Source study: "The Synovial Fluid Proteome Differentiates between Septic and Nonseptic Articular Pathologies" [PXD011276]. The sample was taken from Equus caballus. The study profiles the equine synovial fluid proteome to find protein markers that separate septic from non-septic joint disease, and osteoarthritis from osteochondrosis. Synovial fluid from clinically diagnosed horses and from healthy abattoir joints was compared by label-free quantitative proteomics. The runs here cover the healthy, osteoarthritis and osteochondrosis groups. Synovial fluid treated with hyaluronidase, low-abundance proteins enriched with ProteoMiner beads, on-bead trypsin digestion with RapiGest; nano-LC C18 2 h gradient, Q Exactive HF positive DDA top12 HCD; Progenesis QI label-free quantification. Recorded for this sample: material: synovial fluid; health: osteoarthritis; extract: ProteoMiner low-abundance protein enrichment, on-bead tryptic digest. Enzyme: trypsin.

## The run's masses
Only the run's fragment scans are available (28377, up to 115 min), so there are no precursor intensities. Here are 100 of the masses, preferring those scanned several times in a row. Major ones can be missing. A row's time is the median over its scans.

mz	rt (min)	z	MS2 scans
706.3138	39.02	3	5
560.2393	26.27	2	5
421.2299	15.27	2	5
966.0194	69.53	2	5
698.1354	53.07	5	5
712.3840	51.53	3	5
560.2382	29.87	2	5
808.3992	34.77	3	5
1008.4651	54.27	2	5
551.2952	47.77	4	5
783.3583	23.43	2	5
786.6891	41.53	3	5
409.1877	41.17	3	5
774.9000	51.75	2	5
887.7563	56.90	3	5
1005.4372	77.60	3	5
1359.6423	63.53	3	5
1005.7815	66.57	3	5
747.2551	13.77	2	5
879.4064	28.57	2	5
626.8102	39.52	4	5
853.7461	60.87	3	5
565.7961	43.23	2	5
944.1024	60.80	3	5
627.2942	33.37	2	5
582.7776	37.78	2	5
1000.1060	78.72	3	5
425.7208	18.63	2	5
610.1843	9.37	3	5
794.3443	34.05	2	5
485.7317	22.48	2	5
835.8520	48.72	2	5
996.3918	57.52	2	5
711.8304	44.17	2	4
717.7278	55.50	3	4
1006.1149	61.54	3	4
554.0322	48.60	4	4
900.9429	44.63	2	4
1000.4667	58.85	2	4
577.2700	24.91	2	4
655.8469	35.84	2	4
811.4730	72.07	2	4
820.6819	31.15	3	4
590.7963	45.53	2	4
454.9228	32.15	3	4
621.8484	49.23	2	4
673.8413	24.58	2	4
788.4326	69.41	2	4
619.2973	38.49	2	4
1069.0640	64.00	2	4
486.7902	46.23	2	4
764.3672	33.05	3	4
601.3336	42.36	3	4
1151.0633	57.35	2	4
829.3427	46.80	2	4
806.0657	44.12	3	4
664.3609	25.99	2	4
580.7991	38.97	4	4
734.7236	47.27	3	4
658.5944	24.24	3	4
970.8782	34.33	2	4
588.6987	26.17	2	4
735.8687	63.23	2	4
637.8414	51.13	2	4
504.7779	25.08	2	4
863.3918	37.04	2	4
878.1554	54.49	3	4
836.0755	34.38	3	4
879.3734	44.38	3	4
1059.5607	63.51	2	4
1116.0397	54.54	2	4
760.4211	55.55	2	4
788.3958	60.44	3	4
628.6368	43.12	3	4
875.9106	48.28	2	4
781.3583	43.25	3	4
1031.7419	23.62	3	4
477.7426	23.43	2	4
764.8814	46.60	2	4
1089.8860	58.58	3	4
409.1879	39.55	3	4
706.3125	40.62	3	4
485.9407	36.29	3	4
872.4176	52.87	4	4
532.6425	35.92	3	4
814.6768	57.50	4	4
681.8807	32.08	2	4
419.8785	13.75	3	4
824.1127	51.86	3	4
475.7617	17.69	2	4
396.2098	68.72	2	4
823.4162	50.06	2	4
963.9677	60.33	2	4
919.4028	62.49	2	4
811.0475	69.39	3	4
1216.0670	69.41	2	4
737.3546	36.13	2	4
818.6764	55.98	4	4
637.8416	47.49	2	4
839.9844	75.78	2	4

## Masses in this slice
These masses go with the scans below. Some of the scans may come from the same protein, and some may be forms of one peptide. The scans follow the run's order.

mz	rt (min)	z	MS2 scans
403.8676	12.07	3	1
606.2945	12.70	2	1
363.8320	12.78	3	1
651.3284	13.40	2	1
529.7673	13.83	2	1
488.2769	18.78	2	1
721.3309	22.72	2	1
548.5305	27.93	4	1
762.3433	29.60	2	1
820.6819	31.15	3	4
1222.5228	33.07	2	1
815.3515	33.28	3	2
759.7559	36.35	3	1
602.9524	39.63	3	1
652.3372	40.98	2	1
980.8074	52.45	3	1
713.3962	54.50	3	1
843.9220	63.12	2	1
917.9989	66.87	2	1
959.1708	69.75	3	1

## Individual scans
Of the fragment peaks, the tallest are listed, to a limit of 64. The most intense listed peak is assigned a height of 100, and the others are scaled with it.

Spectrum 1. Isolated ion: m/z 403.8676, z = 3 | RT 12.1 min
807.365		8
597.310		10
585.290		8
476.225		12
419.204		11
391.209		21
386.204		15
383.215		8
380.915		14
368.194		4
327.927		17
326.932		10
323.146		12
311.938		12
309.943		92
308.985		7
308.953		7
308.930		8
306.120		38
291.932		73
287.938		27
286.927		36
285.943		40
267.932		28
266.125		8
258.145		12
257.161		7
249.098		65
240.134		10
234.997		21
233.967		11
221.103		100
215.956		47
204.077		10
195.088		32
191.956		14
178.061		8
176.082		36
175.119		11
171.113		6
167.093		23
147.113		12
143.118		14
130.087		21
Call: (-17.03)-QHGLGHGHQQK (confident)
Source protein: Thiol proteinase inhibitor (KNG1, A0A5F5PUE2)
Marked peaks:
130.087: y1-NH3+
147.113: y1+
221.103: a2+
249.098: b2+
257.161: y2-H2O+
258.145: y2-NH3+
306.120: b3+
323.146: internal-GHQ
386.204: y3-NH3+
391.209: a4+
419.204: b4+
476.225: b5+
597.310: y5+
807.365: b8+

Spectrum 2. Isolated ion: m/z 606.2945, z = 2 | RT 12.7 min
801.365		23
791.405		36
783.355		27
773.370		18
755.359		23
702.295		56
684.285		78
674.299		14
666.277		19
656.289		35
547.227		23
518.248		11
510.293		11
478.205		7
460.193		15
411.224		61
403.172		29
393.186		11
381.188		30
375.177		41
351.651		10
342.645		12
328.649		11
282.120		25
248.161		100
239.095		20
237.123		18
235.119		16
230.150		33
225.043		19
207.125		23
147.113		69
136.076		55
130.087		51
Call: EGPHGSHVYTK (confident)
Source protein: Alpha-2-macroglobulin (A2M, F6RI47)
Marked peaks:
130.087: y1-NH3+
136.076: Imm-Y
147.113: y1+
207.125: internal-PH-CO
230.150: y2-H2O+
235.119: internal-PH
248.161: y2+
282.120: internal-HGS
342.645: b7-H2O++
351.651: b7++
381.188: internal-GSHV
403.172: b4-H2O+
411.224: y3+
460.193: b5-H2O+
478.205: b5+
510.293: y4+
547.227: b6-H2O+
674.299: a7+
684.285: b7-H2O+
702.295: b7+
773.370: a8+
783.355: b8-H2O+
791.405: y7+
801.365: b8+

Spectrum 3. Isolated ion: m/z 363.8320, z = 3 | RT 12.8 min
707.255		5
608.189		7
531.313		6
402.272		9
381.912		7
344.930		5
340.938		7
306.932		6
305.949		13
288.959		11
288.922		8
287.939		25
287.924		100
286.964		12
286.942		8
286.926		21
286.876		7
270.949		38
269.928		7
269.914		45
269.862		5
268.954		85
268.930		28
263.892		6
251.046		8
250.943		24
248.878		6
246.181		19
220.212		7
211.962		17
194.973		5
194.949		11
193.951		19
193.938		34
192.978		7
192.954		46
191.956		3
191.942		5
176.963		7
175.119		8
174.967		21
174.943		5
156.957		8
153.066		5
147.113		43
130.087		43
Call: M(+15.99)NC(+57.02)HEGVVK (probable)
Source protein: Ribonuclease 4 (RNASE4, W0UVF5)
Marked peaks:
130.087: y1-NH3+
147.113: y1+
246.181: y2+
402.272: y4+
531.313: y5+

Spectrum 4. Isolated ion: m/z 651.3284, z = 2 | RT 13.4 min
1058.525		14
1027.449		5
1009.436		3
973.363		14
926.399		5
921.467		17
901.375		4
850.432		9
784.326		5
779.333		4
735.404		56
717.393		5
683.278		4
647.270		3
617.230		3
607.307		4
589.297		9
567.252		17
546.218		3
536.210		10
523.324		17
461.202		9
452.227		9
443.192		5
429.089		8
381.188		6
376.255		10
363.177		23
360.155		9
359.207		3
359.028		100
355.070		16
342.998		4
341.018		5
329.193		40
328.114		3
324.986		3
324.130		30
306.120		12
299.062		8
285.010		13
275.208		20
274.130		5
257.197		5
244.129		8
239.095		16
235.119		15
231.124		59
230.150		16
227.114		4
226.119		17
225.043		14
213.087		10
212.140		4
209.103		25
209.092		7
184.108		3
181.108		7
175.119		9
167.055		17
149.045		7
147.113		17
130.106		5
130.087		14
Call: DKHADPDFTKK (confident)
Source protein: Inter-alpha-trypsin inhibitor heavy chain 2 (ITIH2, F7DAF6)
Marked peaks:
130.087: y1-NH3+
147.113: y1+
226.119: b2-H2O+
244.129: b2+
257.197: y2-H2O+
275.208: y2+
324.130: internal-HAD
328.114: internal-DPD
360.155: internal-PDF
363.177: b3-H2O+
376.255: y3+
381.188: b3+
452.227: b4+
461.202: internal-PDFT
523.324: y4+
567.252: b5+
589.297: internal-PDFTK
717.393: y6-H2O+
735.404: y6+
779.333: b7+
850.432: y7+
921.467: y8+
926.399: b8+
1009.436: b9-H2O+
1027.449: b9+
1058.525: y9+

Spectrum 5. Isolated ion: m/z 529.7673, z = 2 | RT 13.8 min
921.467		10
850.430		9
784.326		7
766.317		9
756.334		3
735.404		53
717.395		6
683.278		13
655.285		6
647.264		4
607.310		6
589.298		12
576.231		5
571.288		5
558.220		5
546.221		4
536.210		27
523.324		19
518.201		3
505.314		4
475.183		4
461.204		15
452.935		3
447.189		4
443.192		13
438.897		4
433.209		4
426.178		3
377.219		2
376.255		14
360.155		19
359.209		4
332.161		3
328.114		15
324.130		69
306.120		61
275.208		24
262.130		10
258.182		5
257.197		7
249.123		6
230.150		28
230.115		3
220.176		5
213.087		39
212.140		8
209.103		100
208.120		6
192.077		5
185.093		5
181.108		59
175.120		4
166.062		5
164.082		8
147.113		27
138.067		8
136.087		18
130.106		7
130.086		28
Compared with scan 4, this peptide measures about 243.12 Da lighter. The peaks in common include that scan's y1+, y2+, y3+, y4+, y6+, y7+ and y8+. Shifted by that mass: scan 4's b4+ to 209.103 (b2+ here), b5+ to 324.130 (b3+ here), b7+ to 536.210 (b5+ here), b8+ to 683.278 (b6+ here), b9+ to 784.326 (b7+ here).
Call: HADPDFTKK (confident)
Source protein: Inter-alpha-trypsin inhibitor heavy chain 2 (ITIH2, F7DAF6)
Marked peaks:
130.086: y1-NH3+
147.113: y1+
181.108: a2+
185.093: internal-DP-CO
209.103: b2+
212.140: internal-TK-H2O
213.087: internal-DP
230.150: internal-TK
249.123: internal-FT
257.197: y2-H2O+
258.182: y2-NH3+
275.208: y2+
306.120: b3-H2O+
324.130: b3+
328.114: internal-DPD
359.209: internal-FTK-H2O
360.155: internal-PDF
376.255: y3+
377.219: internal-FTK
461.204: internal-PDFT
475.183: internal-DPDF
505.314: y4-H2O+
518.201: b5-H2O+
523.324: y4+
536.210: b5+
589.298: internal-PDFTK
655.285: a6+
683.278: b6+
717.395: y6-H2O+
735.404: y6+
756.334: a7+
766.317: b7-H2O+
784.326: b7+
850.430: y7+
921.467: y8+

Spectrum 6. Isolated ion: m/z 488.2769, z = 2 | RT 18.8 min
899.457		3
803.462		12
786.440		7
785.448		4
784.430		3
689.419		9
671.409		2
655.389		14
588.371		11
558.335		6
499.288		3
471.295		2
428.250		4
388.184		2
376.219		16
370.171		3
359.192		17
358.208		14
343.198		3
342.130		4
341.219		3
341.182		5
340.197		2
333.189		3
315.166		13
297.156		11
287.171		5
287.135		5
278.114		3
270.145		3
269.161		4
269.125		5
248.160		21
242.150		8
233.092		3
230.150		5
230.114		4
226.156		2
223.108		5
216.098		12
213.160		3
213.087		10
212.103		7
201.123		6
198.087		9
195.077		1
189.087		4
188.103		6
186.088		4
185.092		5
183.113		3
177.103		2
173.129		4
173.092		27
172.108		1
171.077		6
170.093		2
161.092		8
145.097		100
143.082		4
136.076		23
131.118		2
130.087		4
Call: TANTVIQTK (confident)
Source protein: Inter-alpha-trypsin inhibitor heavy chain 2 (ITIH2, F7DAF6)
Marked peaks:
130.087: y1-NH3+
145.097: a2+
173.092: b2+
173.129: internal-TV-CO
183.113: internal-TV-H2O
186.088: internal-AN
188.103: internal-NT-CO
198.087: internal-NT-H2O
201.123: internal-TV
212.103: internal-QT-H2O
213.160: internal-VI
216.098: internal-NT
230.114: internal-QT
230.150: y2-H2O+
242.150: internal-IQ
248.160: y2+
269.125: b3-H2O+
287.135: b3+
297.156: internal-NTV-H2O
315.166: internal-NTV
341.219: internal-VIQ
343.198: internal-IQT
358.208: y3-H2O+
359.192: y3-NH3+
370.171: b4-H2O+
376.219: y3+
388.184: b4+
428.250: internal-NTVI
471.295: y4-H2O+
588.371: y5+
671.409: y6-H2O+
689.419: y6+
785.448: y7-H2O+
786.440: y7-NH3+
803.462: y7+
Probable second peptide in the scan: TSYNPDEPPKTGR, charge 3, m/z 487.90; its peaks: b2+ 189.087, y3+ 333.189, y5+ 558.335, y6+ 655.389, y7+ 784.430, y8+ 899.457

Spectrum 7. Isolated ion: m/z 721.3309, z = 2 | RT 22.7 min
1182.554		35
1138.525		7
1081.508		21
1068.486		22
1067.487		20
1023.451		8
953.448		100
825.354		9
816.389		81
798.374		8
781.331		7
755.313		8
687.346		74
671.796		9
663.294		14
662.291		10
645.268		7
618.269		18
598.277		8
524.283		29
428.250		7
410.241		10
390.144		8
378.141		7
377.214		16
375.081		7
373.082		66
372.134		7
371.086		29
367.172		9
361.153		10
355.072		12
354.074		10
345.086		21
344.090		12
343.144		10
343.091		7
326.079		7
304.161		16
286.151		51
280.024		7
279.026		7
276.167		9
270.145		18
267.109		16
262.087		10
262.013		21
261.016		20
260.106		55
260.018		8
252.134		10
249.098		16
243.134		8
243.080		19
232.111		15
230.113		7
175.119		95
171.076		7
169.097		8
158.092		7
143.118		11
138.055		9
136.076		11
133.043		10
Call: VC(+57.02)TQHEYFTTR (confident)
Source protein: Alpha-2-macroglobulin (A2M, F6RI47)
Marked peaks:
133.043: Imm-C(cam)
136.076: Imm-Y
158.092: y1-NH3+
175.119: y1+
230.113: internal-TQ
232.111: a2+
249.098: internal-HE-H2O
260.106: b2+
262.087: internal-C(+57.02)T
267.109: internal-HE
276.167: y2+
343.144: b3-H2O+
361.153: b3+
367.172: internal-TQH
372.134: internal-C(+57.02)TQ-H2O
377.214: y3+
390.144: internal-C(+57.02)TQ
524.283: y4+
671.796: y10++
687.346: y5+
755.313: b6+
798.374: y6-H2O+
816.389: y6+
953.448: y7+
1081.508: y8+
1182.554: y9+

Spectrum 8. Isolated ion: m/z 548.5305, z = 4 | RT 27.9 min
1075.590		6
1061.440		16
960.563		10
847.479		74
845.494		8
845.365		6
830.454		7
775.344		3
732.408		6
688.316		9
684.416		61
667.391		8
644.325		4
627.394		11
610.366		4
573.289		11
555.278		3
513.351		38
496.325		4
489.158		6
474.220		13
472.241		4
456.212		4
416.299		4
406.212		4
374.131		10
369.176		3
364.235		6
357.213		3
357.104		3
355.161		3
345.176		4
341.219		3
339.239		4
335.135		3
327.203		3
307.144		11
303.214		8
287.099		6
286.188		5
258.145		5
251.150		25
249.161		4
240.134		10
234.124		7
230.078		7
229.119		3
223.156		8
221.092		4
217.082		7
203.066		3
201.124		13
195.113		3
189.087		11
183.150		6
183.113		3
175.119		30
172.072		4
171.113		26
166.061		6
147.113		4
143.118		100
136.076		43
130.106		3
Call: AVSEKEVDSGNDIYGNPIKR (confident)
Source protein: Metalloproteinase inhibitor 2 (TIMP2, F7BEE7)
Marked peaks:
136.076: Imm-Y
143.118: a2+
171.113: b2+
172.072: internal-GN
175.119: y1+
189.087: internal-SE-CO
201.124: internal-EV-CO
203.066: internal-DS
217.082: internal-SE
221.092: internal-YG
229.119: internal-EV
230.078: internal-ND
240.134: b3-H2O+
258.145: b3+
286.188: y2-NH3+
287.099: internal-GND
303.214: y2+
335.135: internal-YGN
339.239: internal-PIK
345.176: internal-SEK
357.213: internal-KEV
369.176: b4-H2O+
374.131: internal-DSGN
416.299: y3+
472.241: internal-KEVD
474.220: internal-SEKE
496.325: y4-NH3+
513.351: y4+
610.366: y5-NH3+
627.394: y5+
644.325: b6+
667.391: y6-NH3+
684.416: y6+
830.454: y7-NH3+
847.479: y7+
960.563: y8+
1075.590: y9+

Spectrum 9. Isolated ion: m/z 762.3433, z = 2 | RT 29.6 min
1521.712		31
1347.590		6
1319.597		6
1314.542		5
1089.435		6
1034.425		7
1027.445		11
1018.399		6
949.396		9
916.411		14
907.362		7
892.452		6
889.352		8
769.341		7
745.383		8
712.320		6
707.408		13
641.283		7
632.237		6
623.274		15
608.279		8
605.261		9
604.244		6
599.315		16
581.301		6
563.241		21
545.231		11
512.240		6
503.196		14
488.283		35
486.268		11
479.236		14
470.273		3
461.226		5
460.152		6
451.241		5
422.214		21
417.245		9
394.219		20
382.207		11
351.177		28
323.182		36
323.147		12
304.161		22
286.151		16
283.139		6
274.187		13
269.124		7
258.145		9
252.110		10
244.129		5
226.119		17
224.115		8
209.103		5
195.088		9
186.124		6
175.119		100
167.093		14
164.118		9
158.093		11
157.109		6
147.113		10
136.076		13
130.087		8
Call: VGGHAGEFGAEALER, carrying an aluminium ion in place of three protons (+23.958 Da) at an undetermined site (probable)
Source protein: a variant or close relative of Hemoglobin subunit alpha (HBA, P01958)
Marked peaks:
157.109: y1-H2O+
158.093: y1-NH3+
167.093: internal-GH-CO
175.119: y1+
186.124: a3+
195.088: internal-GH
209.103: internal-HA
252.110: internal-GGH
286.151: y2-H2O+
304.161: y2+
323.147: internal-GGHA
323.182: a4+
351.177: b4+
394.219: a5+
417.245: y3+
422.214: b5+
451.241: a6+
461.226: b6-H2O+
470.273: y4-H2O+
479.236: b6+
488.283: y4+
608.279: b7+
623.274: y5-H2O+
641.283: y5+
712.320: y6+
769.341: y7+
916.411: y8+
1018.399: b11-H2O+
1027.445: y9-H2O+
1089.435: b12-H2O+

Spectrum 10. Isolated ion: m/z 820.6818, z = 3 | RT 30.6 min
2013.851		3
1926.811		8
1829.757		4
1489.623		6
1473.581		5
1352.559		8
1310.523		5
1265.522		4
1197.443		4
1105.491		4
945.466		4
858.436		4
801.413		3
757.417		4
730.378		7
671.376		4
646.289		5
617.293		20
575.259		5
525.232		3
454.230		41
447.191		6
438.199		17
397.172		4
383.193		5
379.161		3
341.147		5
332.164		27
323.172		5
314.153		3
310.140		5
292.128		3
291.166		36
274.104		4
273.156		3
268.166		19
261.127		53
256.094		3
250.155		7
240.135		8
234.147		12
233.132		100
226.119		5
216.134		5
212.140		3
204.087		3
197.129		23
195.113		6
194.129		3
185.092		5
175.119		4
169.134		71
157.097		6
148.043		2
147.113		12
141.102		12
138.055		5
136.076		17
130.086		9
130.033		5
Call: M(+15.99)LADSPPQDHSC(+57.02)C(+57.02)SGALYYGSK (confident)
Source protein: Inter-alpha-trypsin inhibitor heavy chain 2 (ITIH2, F7DAF6)
Marked peaks:
130.086: y1-NH3+
136.076: Imm-Y
147.113: y1+
157.097: internal-SP-CO
185.092: internal-SP
195.113: internal-PP
197.129: b2-CH4SO+
216.134: y2-H2O+
226.119: internal-PQ
233.132: a2+
234.147: y2+
256.094: internal-ADS-H2O
261.127: b2+
268.166: b3-CH4SO+
273.156: y3-H2O+
274.104: internal-ADS
291.166: y3+
314.153: b3-H2O+
323.172: internal-PPQ
332.164: b3+
341.147: internal-PQD
383.193: b4-CH4SO+
397.172: internal-DSPP
438.199: internal-PPQD
447.191: b4+
454.230: y4+
575.259: internal-PPQDH
617.293: y5+
730.378: y6+
801.413: y7+
858.436: y8+
945.466: y9+
1105.491: y10+
1265.522: y11+
1352.559: y12+
1489.623: y13+
1829.757: y16+
1926.811: y17+
2013.851: y18+

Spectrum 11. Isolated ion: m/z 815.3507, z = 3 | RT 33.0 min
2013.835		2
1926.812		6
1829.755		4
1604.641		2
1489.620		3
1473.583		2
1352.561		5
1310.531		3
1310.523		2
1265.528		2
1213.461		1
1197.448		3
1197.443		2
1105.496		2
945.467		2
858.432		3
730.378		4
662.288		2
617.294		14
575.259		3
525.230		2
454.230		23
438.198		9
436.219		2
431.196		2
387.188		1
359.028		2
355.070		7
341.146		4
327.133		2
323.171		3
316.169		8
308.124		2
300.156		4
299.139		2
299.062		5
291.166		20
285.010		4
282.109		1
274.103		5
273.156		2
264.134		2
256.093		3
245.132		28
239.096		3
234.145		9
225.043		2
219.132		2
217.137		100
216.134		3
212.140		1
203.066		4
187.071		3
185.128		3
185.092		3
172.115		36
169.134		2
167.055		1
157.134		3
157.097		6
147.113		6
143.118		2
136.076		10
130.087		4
Against scan 10, this peptide measures about 15.99 Da lighter. Recurring here: that scan's y9+, y10+, y11+, y12+, y13+, y16+, y17+ and y18+. Shifted by that mass: that scan's b2+ to 245.132, b3+ to 316.169, b4+ to 431.196.
Call: MLADSPPQDHSC(+57.02)C(+57.02)SGALYYGSK (confident)
Source protein: Inter-alpha-trypsin inhibitor heavy chain 2 (ITIH2, F7DAF6)
Marked peaks:
130.087: y1-NH3+
136.076: Imm-Y
147.113: y1+
157.097: internal-SP-CO
157.134: internal-LA-CO
185.092: internal-SP
185.128: internal-LA
187.071: internal-AD
203.066: internal-DS
216.134: y2-H2O+
217.137: a2+
234.145: y2+
245.132: b2+
256.093: internal-ADS-H2O
273.156: y3-H2O+
274.103: internal-ADS
291.166: y3+
299.139: internal-YY-CO
300.156: internal-LAD
308.124: internal-YGS
316.169: b3+
323.171: internal-PPQ
327.133: internal-YY
341.146: internal-PQD
387.188: internal-LADS
431.196: b4+
436.219: y4-H2O+
438.198: internal-PPQD
454.230: y4+
575.259: internal-PPQDH
617.294: y5+
662.288: internal-PPQDHS
730.378: y6+
858.432: y8+
945.467: y9+
1105.496: y10+
1265.528: y11+
1352.561: y12+
1489.620: y13+
1604.641: y14+
1829.755: y16+
1926.812: y17+
2013.835: y18+

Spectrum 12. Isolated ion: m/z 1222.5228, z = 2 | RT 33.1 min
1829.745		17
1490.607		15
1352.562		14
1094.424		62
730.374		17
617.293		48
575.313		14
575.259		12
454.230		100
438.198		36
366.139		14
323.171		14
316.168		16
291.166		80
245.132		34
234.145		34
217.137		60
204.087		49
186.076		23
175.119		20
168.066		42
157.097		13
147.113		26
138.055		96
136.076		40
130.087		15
The same neutral mass as scan 11, in a different charge state and at about the same time. The peaks in common include that scan's y1+, y2+, y3+, y4+, y5+, y6+, y12+ and y16+.
Call: MLADSPPQDHSC(+57.02)C(+57.02)SGALYYGSK (probable)
Source protein: Inter-alpha-trypsin inhibitor heavy chain 2 (ITIH2, F7DAF6)
Marked peaks:
130.087: y1-NH3+
136.076: Imm-Y
147.113: y1+
217.137: a2+
234.145: y2+
245.132: b2+
291.166: y3+
316.168: b3+
323.171: internal-PPQ
438.198: internal-PPQD
454.230: y4+
575.259: internal-PPQDH
617.293: y5+
730.374: y6+
1352.562: y12+
1829.745: y16+

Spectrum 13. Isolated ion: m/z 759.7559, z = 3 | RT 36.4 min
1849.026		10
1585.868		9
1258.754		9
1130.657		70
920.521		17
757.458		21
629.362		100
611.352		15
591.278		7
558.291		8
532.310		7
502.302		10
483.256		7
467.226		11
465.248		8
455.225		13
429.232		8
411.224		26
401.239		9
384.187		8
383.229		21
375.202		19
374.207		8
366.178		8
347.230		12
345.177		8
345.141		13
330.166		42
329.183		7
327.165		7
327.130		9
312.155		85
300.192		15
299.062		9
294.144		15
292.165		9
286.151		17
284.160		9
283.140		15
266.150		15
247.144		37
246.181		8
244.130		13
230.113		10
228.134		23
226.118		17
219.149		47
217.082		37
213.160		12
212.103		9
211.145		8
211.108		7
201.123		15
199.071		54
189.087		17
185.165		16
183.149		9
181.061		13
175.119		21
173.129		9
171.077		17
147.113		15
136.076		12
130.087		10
Call: ESLVFVQTDKPIYKPGQTVK (confident)
Source protein: Alpha-2-macroglobulin (A2M, F6RI47)
Marked peaks:
130.087: y1-NH3+
136.076: Imm-Y
147.113: y1+
173.129: internal-SL-CO
183.149: internal-PI-CO
185.165: internal-LV-CO
189.087: a2+
199.071: b2-H2O+
201.123: internal-SL
211.145: internal-PI
212.103: internal-QT-H2O
213.160: internal-LV
217.082: b2+
219.149: internal-VF-CO
228.134: internal-VQ
230.113: internal-QT
244.130: internal-DK
246.181: y2+
247.144: internal-VF
283.140: internal-PGQ
292.165: internal-YK
300.192: internal-SLV
312.155: b3-H2O+
327.130: internal-QTD-H2O
327.165: internal-TDK-H2O
329.183: internal-VQT
330.166: b3+
345.141: internal-QTD
345.177: internal-TDK
347.230: y3+
374.207: internal-PIY
375.202: internal-FVQ
384.187: internal-PGQT
401.239: a4+
411.224: b4-H2O+
429.232: b4+
483.256: internal-PGQTV
502.302: internal-KPIY
532.310: y5+
558.291: b5-H2O+
611.352: y6-H2O+
629.362: y6+
757.458: y7+
920.521: y8+
1130.657: y10+
1258.754: y11+
1585.868: y14-NH3+
1849.026: y16+

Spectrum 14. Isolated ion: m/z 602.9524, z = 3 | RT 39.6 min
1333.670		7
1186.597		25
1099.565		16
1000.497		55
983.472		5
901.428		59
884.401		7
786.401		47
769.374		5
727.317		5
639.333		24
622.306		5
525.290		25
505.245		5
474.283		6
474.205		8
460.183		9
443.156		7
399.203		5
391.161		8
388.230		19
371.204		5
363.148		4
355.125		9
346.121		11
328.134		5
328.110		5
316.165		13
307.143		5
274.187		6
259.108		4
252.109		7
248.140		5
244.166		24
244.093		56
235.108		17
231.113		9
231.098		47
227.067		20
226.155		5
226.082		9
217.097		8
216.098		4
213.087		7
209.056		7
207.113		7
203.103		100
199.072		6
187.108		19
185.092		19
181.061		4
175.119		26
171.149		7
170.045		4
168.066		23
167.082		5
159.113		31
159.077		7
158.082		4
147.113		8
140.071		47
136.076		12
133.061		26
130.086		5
Call: TEDQFSVVDFNHNVR (confident)
Source protein: Inter-alpha-trypsin inhibitor heavy chain 2 (ITIH2, F7DAF6)
Marked peaks:
159.113: internal-SV-CO
175.119: y1+
187.108: internal-SV
203.103: a2+
207.113: internal-FS-CO
213.087: b2-H2O+
216.098: internal-DQ-CO
217.097: internal-FS-H2O
231.098: b2+
235.108: internal-FS
244.093: internal-DQ
252.109: internal-NH
274.187: y2+
346.121: b3+
371.204: y3-NH3+
388.230: y3+
391.161: internal-DQF
525.290: y4+
622.306: y5-NH3+
639.333: y5+
769.374: y6-NH3+
786.401: y6+
884.401: y7-NH3+
901.428: y7+
983.472: y8-NH3+
1000.497: y8+
1099.565: y9+
1186.597: y10+
1333.670: y11+

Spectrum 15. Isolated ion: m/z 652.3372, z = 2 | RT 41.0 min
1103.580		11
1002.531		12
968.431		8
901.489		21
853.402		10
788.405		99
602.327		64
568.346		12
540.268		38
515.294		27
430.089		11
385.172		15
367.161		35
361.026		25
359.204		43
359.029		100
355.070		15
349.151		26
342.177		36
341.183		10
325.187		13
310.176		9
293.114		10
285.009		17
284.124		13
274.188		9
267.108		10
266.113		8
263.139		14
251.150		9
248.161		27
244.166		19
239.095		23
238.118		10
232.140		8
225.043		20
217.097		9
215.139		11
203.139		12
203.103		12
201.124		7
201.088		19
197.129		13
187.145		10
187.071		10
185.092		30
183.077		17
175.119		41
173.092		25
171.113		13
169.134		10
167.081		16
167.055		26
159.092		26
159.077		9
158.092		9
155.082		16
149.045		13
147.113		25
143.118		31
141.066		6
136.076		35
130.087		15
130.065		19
Call: EATTLWSGVPSR (confident)
Source protein: Immunoglobulin kappa variable 5-2 (IGKV5-2, F6ZEV1)
Marked peaks:
158.092: y1-NH3+
159.092: Imm-W
173.092: a2+
175.119: y1+
183.077: b2-H2O+
201.088: b2+
284.124: b3-H2O+
341.183: internal-SGVP
342.177: y3-NH3+
359.204: y3+
385.172: b4-H2O+
515.294: y5+
602.327: y6+
788.405: y7+
901.489: y8+
1002.531: y9+
1103.580: y10+

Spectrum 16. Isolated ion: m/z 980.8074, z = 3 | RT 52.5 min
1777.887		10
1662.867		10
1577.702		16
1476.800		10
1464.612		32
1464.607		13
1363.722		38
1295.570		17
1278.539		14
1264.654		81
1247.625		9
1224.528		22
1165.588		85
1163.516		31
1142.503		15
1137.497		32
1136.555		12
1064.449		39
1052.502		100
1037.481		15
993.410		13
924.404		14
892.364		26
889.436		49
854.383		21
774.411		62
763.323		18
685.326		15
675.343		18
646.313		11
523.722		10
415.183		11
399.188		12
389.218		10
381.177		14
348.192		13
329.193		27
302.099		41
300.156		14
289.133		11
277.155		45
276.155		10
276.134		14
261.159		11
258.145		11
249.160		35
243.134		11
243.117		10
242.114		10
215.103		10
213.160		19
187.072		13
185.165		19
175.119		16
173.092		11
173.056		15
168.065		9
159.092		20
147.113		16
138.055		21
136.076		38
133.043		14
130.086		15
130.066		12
Call: KC(+57.02)SNC(+57.02)LETAVDGELVVLYDVNREEK (confident)
Source protein: Inter-alpha-trypsin inhibitor heavy chain 2 (ITIH2, F7DAF6)
Marked peaks:
130.066: y2-NH3++
130.086: y1-NH3+
133.043: Imm-C(cam)
136.076: Imm-Y
147.113: y1+
173.056: internal-DG
173.092: internal-TA
185.165: internal-LV-CO
187.072: internal-GE
213.160: internal-LV
215.103: internal-VD
243.134: internal-LE
258.145: y2-H2O+
276.155: y2+
289.133: b2+
300.156: internal-GEL
302.099: internal-DGE
415.183: internal-DGEL
523.722: b9-H2O++
675.343: y5+
763.323: b6+
774.411: y6+
889.436: y7+
892.364: b7+
993.410: b8+
1052.502: y8+
1064.449: b9+
1163.516: b10+
1165.588: y9+
1247.625: y10-NH3+
1264.654: y10+
1278.539: b11+
1363.722: y11+
1464.607: b13+
1476.800: y12+
1577.702: b14+
1662.867: y14+
1777.887: y15+
Probable second peptide in the scan: LYIFQASPADAGEYVC(+57.02)R, charge 2, m/z 980.47; its peaks: y1+ 175.119, b2+ 277.155, y7+ 854.383, y10+ 1137.497, y11+ 1224.528, y12+ 1295.570

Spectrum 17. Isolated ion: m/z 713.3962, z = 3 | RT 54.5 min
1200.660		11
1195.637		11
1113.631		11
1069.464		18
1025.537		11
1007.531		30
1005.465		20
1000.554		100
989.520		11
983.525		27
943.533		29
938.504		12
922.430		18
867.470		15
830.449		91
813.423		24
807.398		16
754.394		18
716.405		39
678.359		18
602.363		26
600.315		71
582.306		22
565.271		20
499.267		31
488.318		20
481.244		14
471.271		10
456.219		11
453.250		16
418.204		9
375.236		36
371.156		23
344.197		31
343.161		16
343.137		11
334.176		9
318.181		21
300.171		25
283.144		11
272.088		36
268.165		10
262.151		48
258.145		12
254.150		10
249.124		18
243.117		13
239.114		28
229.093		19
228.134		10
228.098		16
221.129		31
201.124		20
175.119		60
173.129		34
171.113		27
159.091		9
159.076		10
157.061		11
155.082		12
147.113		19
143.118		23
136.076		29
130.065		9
Call: TFLHTPGLASLGLNNNLLSR (confident)
Source protein: Insulin-like growth factor-binding protein complex acid labile subunit (IGFALS, A0A3Q2LBE4)
Marked peaks:
143.118: internal-GL-CO
155.082: internal-PG
171.113: internal-GL
173.129: internal-SL-CO
175.119: y1+
201.124: internal-SL
221.129: a2+
228.134: internal-LN
229.093: internal-NN
239.114: internal-HT
249.124: b2+
258.145: internal-SLG
262.151: y2+
268.165: internal-PGL
343.137: internal-NNN
344.197: b3-H2O+
375.236: y3+
456.219: internal-LNNN
471.271: a4+
488.318: y4+
499.267: b4+
582.306: b5-H2O+
600.315: b5+
602.363: y5+
716.405: y6+
754.394: b7+
813.423: y7-NH3+
830.449: y7+
867.470: b8+
938.504: b9+
943.533: y8+
983.525: y9-NH3+
1000.554: y9+
1007.531: b10-H2O+
1025.537: b10+
1113.631: y10+
1195.637: b12+
1200.660: y11+
Probable second peptide in the scan: ASSIM(+15.99)DELFQDR, charge 2, m/z 714.33; its peaks: b2+ 159.076, y3+ 418.204, y4+ 565.271, y5+ 678.359, y6+ 807.398, y7+ 922.430, y8+ 1069.464

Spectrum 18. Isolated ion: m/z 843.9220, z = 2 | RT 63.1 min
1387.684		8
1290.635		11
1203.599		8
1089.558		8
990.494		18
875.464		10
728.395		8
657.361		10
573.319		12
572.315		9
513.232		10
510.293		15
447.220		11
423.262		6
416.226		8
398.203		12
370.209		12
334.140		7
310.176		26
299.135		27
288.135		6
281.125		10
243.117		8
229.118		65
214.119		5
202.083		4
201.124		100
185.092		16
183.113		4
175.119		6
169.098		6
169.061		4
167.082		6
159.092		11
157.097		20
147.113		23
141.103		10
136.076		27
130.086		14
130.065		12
Call: DLAPSNVDFAFSLYK (confident)
Source protein: Corticosteroid-binding globulin (SERPINA6, F7DRS2)
Marked peaks:
130.086: y1-NH3+
136.076: Imm-Y
141.103: internal-AP-CO
147.113: y1+
157.097: internal-PS-CO
167.082: internal-PS-H2O
169.098: internal-AP
185.092: internal-PS
201.124: a2+
202.083: internal-SN
214.119: internal-NV
229.118: b2+
281.125: internal-PSN-H2O
299.135: internal-PSN
310.176: y2+
334.140: internal-DFA
398.203: internal-PSNV
423.262: y3+
510.293: y4+
513.232: internal-PSNVD
657.361: y5+
728.395: y6+
875.464: y7+
990.494: y8+
1089.558: y9+
1203.599: y10+
1290.635: y11+
1387.684: y12+

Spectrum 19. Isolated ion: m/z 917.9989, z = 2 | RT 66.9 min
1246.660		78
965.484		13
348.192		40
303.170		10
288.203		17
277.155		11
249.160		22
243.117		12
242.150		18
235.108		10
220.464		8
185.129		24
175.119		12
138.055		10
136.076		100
Call: LAYLQPALFC(+57.02)GLAELR (probable)
Source protein: Insulin-like growth factor-binding protein complex acid labile subunit (IGFALS, A0A3Q2LBE4)
Marked peaks:
136.076: Imm-Y
175.119: y1+
185.129: b2+
235.108: internal-AY
242.150: internal-LQ
249.160: internal-YL-CO
277.155: internal-YL
288.203: y2+
348.192: b3+
965.484: y8+
1246.660: y11+

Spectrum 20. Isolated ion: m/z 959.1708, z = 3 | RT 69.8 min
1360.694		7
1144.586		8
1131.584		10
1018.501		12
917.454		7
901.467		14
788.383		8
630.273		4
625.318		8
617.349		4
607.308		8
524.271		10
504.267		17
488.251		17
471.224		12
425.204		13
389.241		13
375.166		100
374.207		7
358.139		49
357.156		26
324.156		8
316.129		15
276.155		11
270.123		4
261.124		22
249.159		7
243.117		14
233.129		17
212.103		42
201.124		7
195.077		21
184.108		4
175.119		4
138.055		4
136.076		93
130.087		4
Call: NPYLPPETVTYLKDILTANDIDIEK (probable)
Source protein: Apolipoprotein D (APOD, A0A9L0SZP4)
Marked peaks:
130.087: y1-NH3+
136.076: Imm-Y
184.108: a2+
195.077: b2-NH3+
201.124: internal-TV
212.103: b2+
233.129: internal-PY-CO
261.124: internal-PY
276.155: y2+
324.156: internal-PPE
357.156: b3-H2O+
358.139: b3-NH3+
374.207: internal-PYL
375.166: b3+
389.241: y3+
425.204: internal-PPET
471.224: b4-NH3+
488.251: b4+
504.267: y4+
524.271: internal-PPETV
617.349: y5+
625.318: internal-PPETVT
917.454: y8+
1018.501: y9+
1131.584: y10+

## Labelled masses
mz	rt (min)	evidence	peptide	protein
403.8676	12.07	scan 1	(-17.03)-QHGLGHGHQQK	KNG1
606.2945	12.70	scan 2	EGPHGSHVYTK	A2M
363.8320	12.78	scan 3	M(+15.99)NC(+57.02)HEGVVK	RNASE4
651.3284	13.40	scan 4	DKHADPDFTKK	ITIH2
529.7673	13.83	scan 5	HADPDFTKK	ITIH2
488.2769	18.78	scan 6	TANTVIQTK	ITIH2
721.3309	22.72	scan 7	VC(+57.02)TQHEYFTTR	A2M
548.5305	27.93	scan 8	AVSEKEVDSGNDIYGNPIKR	TIMP2
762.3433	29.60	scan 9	VGGHAGEFGAEALER, carrying an aluminium ion in place of three protons (+23.958 Da) at an undetermined site	a variant or close relative of HBA
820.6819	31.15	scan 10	M(+15.99)LADSPPQDHSC(+57.02)C(+57.02)SGALYYGSK	ITIH2
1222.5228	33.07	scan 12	MLADSPPQDHSC(+57.02)C(+57.02)SGALYYGSK	ITIH2
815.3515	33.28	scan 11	MLADSPPQDHSC(+57.02)C(+57.02)SGALYYGSK	ITIH2
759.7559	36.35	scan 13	ESLVFVQTDKPIYKPGQTVK	A2M
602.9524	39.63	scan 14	TEDQFSVVDFNHNVR	ITIH2
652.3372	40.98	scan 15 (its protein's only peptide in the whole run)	EATTLWSGVPSR	IGKV5-2 (rests on one peptide)
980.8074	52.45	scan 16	KC(+57.02)SNC(+57.02)LETAVDGELVVLYDVNREEK	ITIH2
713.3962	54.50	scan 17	TFLHTPGLASLGLNNNLLSR	IGFALS
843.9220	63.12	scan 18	DLAPSNVDFAFSLYK	SERPINA6
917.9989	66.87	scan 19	LAYLQPALFC(+57.02)GLAELR	IGFALS
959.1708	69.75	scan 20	NPYLPPETVTYLKDILTANDIDIEK	APOD

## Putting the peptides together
- Scans 2, 7 and 13: 3 peptides of Alpha-2-macroglobulin (A2M, F6RI47). These scans cover residues 126-145, 690-700 and 1140-1150 of its 1476 residues.
- Scans 4, 5, 6, 10, 11, 12, 14 and 16: 6 peptides of Inter-alpha-trypsin inhibitor heavy chain 2 (ITIH2, F7DAF6). These scans cover residues 85-93, 260-284, 342-356, 572-582 and 639-660 of its 946 residues.
- Scans 17 and 19: 2 peptides of Insulin-like growth factor-binding protein complex acid labile subunit (IGFALS, A0A3Q2LBE4). These scans cover residues 379-398 and 444-459 of its 843 residues.